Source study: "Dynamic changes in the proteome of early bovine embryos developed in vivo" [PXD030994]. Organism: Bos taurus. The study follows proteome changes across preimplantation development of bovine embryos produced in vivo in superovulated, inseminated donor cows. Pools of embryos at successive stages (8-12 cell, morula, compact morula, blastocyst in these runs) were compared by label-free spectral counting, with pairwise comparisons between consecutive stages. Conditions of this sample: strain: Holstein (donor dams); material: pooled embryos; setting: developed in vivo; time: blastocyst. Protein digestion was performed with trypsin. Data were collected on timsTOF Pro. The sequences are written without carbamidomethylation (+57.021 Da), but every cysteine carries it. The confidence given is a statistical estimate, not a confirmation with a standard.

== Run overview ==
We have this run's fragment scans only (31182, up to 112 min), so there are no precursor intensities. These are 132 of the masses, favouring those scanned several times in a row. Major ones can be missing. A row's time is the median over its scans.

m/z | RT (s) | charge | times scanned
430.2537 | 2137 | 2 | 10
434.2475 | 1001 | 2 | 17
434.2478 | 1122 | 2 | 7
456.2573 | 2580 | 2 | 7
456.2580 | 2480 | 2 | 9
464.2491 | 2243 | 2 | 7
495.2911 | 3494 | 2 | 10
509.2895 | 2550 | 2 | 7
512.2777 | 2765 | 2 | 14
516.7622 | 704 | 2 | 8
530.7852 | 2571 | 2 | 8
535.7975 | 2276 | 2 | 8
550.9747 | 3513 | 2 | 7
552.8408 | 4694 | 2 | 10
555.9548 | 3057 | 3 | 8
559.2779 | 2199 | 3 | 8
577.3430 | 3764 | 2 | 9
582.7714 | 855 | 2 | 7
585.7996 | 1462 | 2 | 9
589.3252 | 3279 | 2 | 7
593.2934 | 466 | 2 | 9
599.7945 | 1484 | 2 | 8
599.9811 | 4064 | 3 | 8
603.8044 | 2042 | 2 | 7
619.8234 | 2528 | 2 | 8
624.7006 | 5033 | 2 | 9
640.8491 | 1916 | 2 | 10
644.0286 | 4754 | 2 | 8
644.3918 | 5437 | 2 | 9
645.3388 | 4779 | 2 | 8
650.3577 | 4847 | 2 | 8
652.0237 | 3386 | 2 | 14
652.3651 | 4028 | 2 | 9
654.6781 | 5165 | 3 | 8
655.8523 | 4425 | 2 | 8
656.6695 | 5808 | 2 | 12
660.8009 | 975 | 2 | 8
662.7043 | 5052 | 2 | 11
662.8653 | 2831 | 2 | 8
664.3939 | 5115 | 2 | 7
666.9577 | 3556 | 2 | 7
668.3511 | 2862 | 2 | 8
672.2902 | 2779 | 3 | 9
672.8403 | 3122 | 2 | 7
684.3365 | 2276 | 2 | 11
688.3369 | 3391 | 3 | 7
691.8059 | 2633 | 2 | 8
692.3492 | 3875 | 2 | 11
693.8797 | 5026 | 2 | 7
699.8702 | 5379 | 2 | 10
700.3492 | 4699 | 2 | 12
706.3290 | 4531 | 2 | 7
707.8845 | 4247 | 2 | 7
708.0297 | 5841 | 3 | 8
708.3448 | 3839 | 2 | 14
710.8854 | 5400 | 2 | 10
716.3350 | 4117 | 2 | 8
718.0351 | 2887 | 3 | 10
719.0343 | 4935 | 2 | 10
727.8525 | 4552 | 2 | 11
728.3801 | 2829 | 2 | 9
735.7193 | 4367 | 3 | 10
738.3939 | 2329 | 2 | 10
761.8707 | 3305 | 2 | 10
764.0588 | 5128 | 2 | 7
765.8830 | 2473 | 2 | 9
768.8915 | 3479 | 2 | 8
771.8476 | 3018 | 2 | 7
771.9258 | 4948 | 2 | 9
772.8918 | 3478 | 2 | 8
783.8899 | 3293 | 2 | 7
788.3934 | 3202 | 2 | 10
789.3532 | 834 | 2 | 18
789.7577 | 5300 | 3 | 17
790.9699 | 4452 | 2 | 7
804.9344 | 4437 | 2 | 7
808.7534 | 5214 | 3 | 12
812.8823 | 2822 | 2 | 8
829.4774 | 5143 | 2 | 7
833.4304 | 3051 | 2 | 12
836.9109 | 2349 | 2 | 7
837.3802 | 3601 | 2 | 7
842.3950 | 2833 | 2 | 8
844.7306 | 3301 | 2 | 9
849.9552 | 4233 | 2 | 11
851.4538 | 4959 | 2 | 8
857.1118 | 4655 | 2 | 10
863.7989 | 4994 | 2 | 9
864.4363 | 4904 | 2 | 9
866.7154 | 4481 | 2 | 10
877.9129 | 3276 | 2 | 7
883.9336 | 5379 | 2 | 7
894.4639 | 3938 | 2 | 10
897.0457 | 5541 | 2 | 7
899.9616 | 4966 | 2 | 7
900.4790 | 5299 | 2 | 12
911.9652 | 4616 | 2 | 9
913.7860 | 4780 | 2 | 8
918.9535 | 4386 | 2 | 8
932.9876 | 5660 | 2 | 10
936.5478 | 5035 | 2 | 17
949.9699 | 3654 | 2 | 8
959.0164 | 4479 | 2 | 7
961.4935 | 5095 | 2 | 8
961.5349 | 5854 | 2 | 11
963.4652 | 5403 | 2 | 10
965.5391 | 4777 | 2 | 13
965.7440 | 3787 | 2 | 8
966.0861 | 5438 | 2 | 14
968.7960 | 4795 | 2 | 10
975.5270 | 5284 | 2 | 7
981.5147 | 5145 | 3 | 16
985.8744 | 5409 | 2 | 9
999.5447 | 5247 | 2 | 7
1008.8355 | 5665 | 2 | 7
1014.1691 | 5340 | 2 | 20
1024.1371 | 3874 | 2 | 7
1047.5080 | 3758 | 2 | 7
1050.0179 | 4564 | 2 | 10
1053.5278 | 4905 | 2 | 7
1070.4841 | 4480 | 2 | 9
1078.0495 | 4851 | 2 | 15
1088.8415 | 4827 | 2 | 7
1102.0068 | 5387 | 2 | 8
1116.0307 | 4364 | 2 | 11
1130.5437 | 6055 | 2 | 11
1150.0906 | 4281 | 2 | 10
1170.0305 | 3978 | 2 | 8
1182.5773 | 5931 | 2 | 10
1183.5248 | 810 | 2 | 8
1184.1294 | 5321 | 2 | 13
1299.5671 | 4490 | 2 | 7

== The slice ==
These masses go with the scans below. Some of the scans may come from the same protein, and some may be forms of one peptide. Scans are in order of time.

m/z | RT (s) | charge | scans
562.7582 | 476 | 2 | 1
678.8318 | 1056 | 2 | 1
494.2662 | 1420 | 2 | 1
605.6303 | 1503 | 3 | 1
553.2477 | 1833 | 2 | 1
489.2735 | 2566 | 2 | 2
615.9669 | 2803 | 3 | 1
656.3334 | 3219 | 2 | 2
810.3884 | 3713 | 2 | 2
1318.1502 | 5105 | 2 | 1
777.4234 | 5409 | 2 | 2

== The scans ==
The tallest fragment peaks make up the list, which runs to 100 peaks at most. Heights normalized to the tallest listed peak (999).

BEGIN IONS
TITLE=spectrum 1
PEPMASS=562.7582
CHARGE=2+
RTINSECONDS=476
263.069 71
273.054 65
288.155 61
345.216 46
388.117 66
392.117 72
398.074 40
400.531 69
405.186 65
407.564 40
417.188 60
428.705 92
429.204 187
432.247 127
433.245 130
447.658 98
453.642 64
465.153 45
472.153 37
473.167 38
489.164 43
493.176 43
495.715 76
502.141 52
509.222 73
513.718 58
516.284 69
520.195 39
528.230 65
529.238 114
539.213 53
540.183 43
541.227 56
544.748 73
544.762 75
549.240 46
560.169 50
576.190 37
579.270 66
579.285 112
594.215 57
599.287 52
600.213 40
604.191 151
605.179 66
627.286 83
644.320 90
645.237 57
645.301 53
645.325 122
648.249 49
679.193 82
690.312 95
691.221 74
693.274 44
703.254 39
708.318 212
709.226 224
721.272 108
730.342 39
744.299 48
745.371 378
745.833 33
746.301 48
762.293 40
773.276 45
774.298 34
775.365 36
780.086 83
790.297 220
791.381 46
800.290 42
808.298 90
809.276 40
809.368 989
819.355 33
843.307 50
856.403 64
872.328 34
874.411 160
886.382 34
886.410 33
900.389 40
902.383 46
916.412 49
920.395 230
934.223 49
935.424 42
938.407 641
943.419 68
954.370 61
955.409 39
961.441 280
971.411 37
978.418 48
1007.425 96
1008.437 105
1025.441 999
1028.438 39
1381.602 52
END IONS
Peptide matches: {"VSETEM(ox)DVAK": "99%"}
Source protein: Cellular repressor of E1A stimulateds 1 (CREG1, F1MX50)
Identified fragments: 263.07 [internal-M(ox)D], 288.16 [a3], 405.19 [y7 2+], 432.25 [y4], 528.23 [b5-H2O], 579.29 [y5], 644.32 [y6-CH4SO], 690.31 [y6-H2O], 693.27 [b6], 708.32 [y6], 744.30 [b7-CH4SO], 745.37 [y7-CH4SO], 790.30 [b7-H2O], 808.30 [b7], 809.37 [y7], 874.41 [y8-CH4SO], 920.40 [y8-H2O], 938.41 [y8], 961.44 [y9-CH4SO], 978.42 [b9], 1007.43 [y9-H2O], 1008.44 [y9-H2O isotope], 1025.44 [y9]

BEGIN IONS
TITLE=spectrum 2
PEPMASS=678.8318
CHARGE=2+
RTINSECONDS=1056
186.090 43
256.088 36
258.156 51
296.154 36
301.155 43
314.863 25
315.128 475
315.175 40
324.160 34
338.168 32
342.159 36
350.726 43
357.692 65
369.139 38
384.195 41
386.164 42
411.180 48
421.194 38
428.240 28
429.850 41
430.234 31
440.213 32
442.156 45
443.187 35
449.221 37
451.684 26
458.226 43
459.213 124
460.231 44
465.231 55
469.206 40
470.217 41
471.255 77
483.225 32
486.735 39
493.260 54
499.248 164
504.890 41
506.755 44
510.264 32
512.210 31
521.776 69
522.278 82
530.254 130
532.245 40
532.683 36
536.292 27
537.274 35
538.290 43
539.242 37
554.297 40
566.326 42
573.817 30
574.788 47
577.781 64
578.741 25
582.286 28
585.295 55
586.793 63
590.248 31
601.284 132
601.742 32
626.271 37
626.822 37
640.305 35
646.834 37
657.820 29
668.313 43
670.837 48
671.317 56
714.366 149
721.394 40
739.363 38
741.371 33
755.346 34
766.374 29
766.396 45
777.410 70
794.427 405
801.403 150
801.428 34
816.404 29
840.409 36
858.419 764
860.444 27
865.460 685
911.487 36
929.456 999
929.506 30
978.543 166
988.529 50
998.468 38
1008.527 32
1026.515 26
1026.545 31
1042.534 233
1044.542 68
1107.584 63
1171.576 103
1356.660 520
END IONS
Peptide matches: {"NAEIAGSIAAHM(ox)R": "99%"}
Source protein: Protein SCO1 homolog, mitochondrial (SCO1, A1A4J8)
Identified fragments: 186.09 [b2], 258.16 [y2-CH4SO], 315.13 [b3], 357.69 [y6 2+], 411.18 [b4-NH3], 421.19 [y8-NH3 2+], 459.21 [y3], 465.23 [y9 2+], 471.26 [a5], 499.25 [b5], 521.78 [y10 2+], 522.28 [y10 2+ isotope], 530.25 [y4], 539.24 [b6-NH3], 577.78 [y11-NH3 2+], 601.28 [y5], 626.27 [b7-NH3], 646.83 [precursor-CH4SO 2+], 714.37 [y6], 739.36 [b8-NH3], 794.43 [y8-CH4SO], 801.40 [y7], 840.41 [y8-H2O], 858.42 [y8], 865.46 [y9-CH4SO], 929.46 [y9], 978.54 [y10-CH4SO], 1042.53 [y10], 1107.58 [y11-CH4SO], 1171.58 [y11], 1356.66 [precursor]

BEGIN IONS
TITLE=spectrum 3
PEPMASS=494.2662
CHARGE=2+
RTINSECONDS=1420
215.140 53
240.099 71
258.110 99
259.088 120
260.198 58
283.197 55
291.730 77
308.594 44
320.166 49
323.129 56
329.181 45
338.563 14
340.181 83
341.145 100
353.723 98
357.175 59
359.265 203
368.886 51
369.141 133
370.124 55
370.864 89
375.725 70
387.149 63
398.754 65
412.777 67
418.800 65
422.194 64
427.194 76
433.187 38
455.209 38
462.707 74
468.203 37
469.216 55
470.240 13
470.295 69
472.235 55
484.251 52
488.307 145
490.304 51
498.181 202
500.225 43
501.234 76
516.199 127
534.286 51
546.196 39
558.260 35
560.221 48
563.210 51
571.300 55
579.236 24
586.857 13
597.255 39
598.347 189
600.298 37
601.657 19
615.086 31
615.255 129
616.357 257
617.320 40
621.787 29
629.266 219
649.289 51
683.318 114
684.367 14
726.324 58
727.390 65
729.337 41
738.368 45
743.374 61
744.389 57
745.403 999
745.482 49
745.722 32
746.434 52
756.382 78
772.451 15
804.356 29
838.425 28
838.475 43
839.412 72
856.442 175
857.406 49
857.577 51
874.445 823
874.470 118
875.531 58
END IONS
Peptide matches: {"LEEQEVLK": "99%"}
Source protein: Bifunctional methylenetetrahydrofolate dehydrogenase/cyclohydrolase, mitochondrial (MTHFD2, Q0P5C2)
Identified fragments: 215.14 [a2], 259.09 [internal-EE], 260.20 [y2], 357.18 [internal-QEV], 359.27 [y3], 387.15 [internal-EEQ], 470.30 [y4-H2O], 472.24 [a4], 488.31 [y4], 500.23 [b4], 598.35 [y5-H2O], 616.36 [y5], 629.27 [b5], 727.39 [y6-H2O], 745.40 [y6], 856.44 [y7-H2O], 857.41 [y7-NH3], 874.45 [y7]

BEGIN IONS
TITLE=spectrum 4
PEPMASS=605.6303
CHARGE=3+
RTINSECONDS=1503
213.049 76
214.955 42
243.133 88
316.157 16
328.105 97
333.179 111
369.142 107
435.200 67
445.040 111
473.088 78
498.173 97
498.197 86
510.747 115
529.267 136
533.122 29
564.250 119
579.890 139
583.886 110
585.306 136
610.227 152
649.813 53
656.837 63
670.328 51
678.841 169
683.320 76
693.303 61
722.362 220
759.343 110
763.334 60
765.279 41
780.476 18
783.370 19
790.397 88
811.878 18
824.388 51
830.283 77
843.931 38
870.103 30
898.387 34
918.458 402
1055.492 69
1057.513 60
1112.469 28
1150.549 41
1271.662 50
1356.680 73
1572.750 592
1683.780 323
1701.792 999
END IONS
Peptide matches: {"LEESSTIHQDQTLTGR": "90%"}
Source protein: SRSF protein kinase 1 (SRPK1, A0AAA9T593)
Identified fragments: 243.13 [b2], 316.16 [y3-NH3], 670.33 [y12-NH3 2+], 678.84 [y12 2+], 722.36 [y13 2+], 783.37 [b14-H2O 2+], 790.40 [y7], 811.88 [b15-H2O 2+], 918.46 [y8], 1356.68 [y12], 1572.75 [y14], 1683.78 [y15-H2O], 1701.79 [y15]

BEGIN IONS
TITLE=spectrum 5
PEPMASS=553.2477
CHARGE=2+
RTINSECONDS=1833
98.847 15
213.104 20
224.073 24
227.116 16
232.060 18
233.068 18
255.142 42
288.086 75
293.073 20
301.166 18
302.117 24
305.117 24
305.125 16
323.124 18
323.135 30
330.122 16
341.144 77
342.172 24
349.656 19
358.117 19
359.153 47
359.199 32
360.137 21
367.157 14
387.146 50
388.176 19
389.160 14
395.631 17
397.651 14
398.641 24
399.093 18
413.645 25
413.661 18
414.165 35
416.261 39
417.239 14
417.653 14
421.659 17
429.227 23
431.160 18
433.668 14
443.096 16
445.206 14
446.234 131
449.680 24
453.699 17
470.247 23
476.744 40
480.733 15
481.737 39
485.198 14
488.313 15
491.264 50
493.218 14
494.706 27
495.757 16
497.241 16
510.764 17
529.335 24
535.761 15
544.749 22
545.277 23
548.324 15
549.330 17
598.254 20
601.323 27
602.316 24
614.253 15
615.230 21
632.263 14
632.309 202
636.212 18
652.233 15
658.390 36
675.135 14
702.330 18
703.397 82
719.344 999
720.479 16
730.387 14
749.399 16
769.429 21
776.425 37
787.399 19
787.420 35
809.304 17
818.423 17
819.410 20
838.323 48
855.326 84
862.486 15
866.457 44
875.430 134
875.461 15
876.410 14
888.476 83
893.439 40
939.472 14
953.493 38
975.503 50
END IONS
Peptide matches: {"DDGVSWSSPR": "99%"}
Source protein: Sialidase-1 (NEU1, A6BMK7)
Identified fragments: 255.14 [y2-NH3], 288.09 [b3], 342.17 [y3-NH3], 359.15 [a4], 359.20 [y3], 387.15 [b4], 446.23 [y4], 632.31 [y5], 702.33 [y6-NH3], 719.34 [y6], 818.42 [y7], 875.43 [y8]

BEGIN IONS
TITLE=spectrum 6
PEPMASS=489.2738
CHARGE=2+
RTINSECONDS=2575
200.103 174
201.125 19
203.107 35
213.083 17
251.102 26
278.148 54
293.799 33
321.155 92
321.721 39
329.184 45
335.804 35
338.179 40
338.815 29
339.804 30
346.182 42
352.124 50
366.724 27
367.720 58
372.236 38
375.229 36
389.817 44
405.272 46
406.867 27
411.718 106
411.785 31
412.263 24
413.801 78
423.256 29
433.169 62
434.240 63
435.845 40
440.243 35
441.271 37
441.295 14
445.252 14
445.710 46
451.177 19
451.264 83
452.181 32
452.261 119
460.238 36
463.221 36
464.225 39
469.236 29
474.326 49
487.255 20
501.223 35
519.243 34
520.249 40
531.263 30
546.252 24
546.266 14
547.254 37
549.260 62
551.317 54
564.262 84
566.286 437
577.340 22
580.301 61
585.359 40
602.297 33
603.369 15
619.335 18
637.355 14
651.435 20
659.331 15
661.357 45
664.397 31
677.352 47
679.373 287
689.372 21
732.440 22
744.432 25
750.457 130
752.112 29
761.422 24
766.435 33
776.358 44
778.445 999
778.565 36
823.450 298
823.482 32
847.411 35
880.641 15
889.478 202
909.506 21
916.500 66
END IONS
Peptide matches: {"AQVLDLYR": "99%"}
Source protein: LYR motif-containing protein 4 (LYRM4, Q0VCG0)
Identified fragments: 200.10 [b2], 321.16 [y2-NH3], 338.18 [y2], 412.26 [b4], 434.24 [y3-NH3], 441.27 [internal-VLDL], 451.26 [y3], 549.26 [y4-NH3], 566.29 [y4], 661.36 [y5-H2O], 679.37 [y5], 761.42 [y6-NH3], 778.45 [y6], 889.48 [y7-NH3]

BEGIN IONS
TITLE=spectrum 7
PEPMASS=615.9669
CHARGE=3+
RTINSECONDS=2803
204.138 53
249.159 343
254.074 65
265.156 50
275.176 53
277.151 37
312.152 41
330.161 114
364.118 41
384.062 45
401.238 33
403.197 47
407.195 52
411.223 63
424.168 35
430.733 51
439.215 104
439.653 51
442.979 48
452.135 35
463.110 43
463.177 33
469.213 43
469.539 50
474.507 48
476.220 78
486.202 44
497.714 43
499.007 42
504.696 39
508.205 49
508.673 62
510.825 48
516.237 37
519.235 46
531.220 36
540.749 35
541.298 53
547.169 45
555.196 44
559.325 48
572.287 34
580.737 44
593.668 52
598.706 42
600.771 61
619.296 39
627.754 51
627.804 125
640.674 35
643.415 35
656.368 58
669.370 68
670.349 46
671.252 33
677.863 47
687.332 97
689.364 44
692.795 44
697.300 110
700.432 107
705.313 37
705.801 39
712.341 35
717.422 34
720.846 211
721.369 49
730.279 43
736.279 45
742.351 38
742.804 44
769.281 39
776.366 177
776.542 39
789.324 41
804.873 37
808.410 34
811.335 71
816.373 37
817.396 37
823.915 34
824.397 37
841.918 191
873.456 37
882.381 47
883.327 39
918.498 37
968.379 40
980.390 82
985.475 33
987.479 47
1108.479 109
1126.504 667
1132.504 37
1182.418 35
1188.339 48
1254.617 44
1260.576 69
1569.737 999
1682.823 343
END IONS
Peptide matches: {"YLESVKPFANEEEYK": "99%"}
Source protein: Peroxisomal carnitine O-octanoyltransferase (CROT, O19094)
Identified fragments: 249.16 [a2], 277.15 [b2], 439.22 [y3], 619.30 [y10-NH3 2+], 627.80 [y10 2+], 697.30 [y5], 712.34 [y12-NH3 2+], 720.85 [y12 2+], 776.37 [y13-H2O 2+], 811.34 [y6], 841.92 [y14 2+], 882.38 [y7], 1108.48 [y9-H2O], 1126.50 [y9], 1254.62 [y10], 1569.74 [y13], 1682.82 [y14]

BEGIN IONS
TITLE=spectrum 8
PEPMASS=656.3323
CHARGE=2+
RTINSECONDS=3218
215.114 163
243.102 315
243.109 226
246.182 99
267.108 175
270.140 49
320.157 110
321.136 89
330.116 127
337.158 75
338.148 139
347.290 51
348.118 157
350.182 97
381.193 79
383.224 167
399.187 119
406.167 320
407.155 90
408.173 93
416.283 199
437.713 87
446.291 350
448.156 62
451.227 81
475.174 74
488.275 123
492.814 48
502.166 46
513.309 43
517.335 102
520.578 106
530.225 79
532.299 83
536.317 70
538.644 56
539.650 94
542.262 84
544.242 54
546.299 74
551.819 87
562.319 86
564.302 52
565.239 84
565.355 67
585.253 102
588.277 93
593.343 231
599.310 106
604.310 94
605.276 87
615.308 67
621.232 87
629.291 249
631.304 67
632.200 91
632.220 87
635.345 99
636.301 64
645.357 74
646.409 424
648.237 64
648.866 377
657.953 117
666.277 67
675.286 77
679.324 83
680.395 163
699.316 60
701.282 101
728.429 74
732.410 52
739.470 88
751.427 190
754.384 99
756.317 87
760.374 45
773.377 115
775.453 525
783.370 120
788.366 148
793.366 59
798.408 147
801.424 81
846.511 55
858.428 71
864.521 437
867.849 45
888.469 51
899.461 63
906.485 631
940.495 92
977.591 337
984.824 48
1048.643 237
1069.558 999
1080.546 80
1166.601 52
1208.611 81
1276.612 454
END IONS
Peptide matches: {"NQYMESISLVK": "99%"}
Source protein: Sialidase-1 (NEU1, A6BMK7)
Identified fragments: 215.11 [a2], 243.11 [b2], 246.18 [y2], 348.12 [internal-MES], 406.17 [b3], 446.29 [y4], 599.31 [y10 2+], 646.41 [y6], 648.24 [b5-H2O], 775.45 [y7], 888.47 [y8-H2O], 906.49 [y8], 1069.56 [y9]

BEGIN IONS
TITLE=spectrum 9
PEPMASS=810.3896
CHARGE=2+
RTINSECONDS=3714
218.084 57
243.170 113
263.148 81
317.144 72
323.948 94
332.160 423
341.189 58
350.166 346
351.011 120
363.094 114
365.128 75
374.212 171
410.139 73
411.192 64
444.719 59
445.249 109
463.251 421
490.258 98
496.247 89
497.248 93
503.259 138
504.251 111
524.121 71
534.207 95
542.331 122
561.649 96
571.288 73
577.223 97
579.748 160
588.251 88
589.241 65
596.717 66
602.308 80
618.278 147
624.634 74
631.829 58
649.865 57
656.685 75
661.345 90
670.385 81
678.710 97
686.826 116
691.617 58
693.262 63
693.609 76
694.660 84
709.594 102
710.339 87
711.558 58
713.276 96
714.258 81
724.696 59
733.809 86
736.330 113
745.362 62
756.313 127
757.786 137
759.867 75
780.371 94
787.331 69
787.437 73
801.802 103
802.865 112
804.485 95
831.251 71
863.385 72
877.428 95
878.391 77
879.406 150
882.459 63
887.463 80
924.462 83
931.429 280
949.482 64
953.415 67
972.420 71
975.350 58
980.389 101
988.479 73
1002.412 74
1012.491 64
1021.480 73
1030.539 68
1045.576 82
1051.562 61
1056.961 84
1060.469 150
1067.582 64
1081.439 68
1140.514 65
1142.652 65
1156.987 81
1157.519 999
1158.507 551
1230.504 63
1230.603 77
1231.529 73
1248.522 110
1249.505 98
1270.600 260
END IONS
Peptide matches: {"TTFLPEGELPECAR": "99%"}
Source protein: DNA damage inducible 1 homolog 2 (DDI2, G3MYQ6)
Identified fragments: 332.16 [b3-H2O], 350.17 [b3], 445.25 [b4-H2O], 463.25 [b4], 745.36 [y6], 759.87 [y13 2+], 931.43 [y8], 988.48 [b9], 1060.47 [y9], 1140.51 [y10-NH3], 1157.52 [y10], 1270.60 [y11]

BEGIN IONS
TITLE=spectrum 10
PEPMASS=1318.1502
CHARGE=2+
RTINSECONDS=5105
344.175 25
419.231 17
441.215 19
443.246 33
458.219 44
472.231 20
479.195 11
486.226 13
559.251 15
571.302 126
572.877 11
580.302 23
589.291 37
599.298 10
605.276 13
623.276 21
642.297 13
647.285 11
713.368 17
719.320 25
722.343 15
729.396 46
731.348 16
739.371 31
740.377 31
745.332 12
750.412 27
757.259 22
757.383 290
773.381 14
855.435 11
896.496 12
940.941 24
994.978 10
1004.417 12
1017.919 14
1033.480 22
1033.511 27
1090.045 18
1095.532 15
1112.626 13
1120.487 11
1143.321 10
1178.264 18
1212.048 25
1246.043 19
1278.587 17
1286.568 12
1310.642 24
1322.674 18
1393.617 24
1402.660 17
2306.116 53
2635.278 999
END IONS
Peptide matches: {"ETVQLWPGPSGYSSLTTLEGNVDGK": "90%"}
Source protein: Sialidase-1 (NEU1, A6BMK7)
Identified fragments: 458.22 [b4], 559.25 [internal-PGPSGY], 571.30 [b5], 589.29 [y6], 739.37 [b6-H2O], 757.38 [b6], 1033.51 [y10], 1095.53 [b10], 1402.66 [b13], 2306.12 [y22], 2635.28 [precursor]

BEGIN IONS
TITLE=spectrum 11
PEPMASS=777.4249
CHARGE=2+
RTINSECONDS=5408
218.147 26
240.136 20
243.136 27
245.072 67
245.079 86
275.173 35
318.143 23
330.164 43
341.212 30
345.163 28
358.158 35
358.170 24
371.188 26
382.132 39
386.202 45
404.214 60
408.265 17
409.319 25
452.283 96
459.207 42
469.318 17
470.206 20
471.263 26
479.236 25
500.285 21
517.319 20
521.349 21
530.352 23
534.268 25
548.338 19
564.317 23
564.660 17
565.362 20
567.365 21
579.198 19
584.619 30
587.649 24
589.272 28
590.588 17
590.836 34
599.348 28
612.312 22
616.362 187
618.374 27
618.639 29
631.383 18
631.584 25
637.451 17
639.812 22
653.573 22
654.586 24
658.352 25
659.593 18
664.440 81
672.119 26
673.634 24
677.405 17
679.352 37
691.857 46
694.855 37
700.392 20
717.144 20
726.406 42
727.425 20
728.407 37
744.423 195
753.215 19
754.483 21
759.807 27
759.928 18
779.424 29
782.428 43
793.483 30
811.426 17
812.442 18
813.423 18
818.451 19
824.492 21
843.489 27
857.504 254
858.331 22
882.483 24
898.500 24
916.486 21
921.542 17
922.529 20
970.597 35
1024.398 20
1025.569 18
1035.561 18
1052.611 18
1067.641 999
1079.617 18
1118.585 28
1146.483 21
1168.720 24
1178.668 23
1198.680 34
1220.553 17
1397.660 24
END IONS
Peptide matches: {"DELEPLLQLVEQK": "99%"}
Source protein: UTP3 small subunit processome component (UTP3, F1MSF6)
Identified fragments: 245.08 [b2], 275.17 [y2], 330.16 [a3], 358.16 [b3], 386.20 [y3-H2O], 404.21 [y3], 452.28 [internal-PLLQ], 599.35 [y5-NH3], 616.36 [y5], 664.44 [internal-PLLQLV], 726.41 [y6-H2O], 744.42 [y6], 857.50 [y7], 970.60 [y8], 1067.64 [y9], 1178.67 [y10-H2O]

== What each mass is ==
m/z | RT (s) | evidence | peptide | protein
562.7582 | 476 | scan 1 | VSETEM(ox)DVAK | CREG1
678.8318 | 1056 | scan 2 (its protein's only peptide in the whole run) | NAEIAGSIAAHM(ox)R | SCO1 (rests on one peptide)
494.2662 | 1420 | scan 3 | LEEQEVLK | MTHFD2
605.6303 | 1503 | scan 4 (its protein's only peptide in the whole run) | LEESSTIHQDQTLTGR | SRPK1 (rests on one peptide)
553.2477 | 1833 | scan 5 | DDGVSWSSPR | NEU1
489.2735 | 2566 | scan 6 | AQVLDLYR | LYRM4
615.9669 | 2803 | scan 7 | YLESVKPFANEEEYK | CROT
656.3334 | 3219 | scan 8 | NQYMESISLVK | NEU1
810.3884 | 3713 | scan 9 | TTFLPEGELPECAR | DDI2
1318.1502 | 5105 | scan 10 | ETVQLWPGPSGYSSLTTLEGNVDGK | NEU1
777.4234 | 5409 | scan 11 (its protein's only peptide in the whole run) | DELEPLLQLVEQK | UTP3 (rests on one peptide)

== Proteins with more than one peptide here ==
- Scans 5, 8 and 10: 3 peptides of Sialidase-1 (NEU1, A6BMK7). These scans cover residues 176-185, 359-383 and 398-408 of its 415 residues.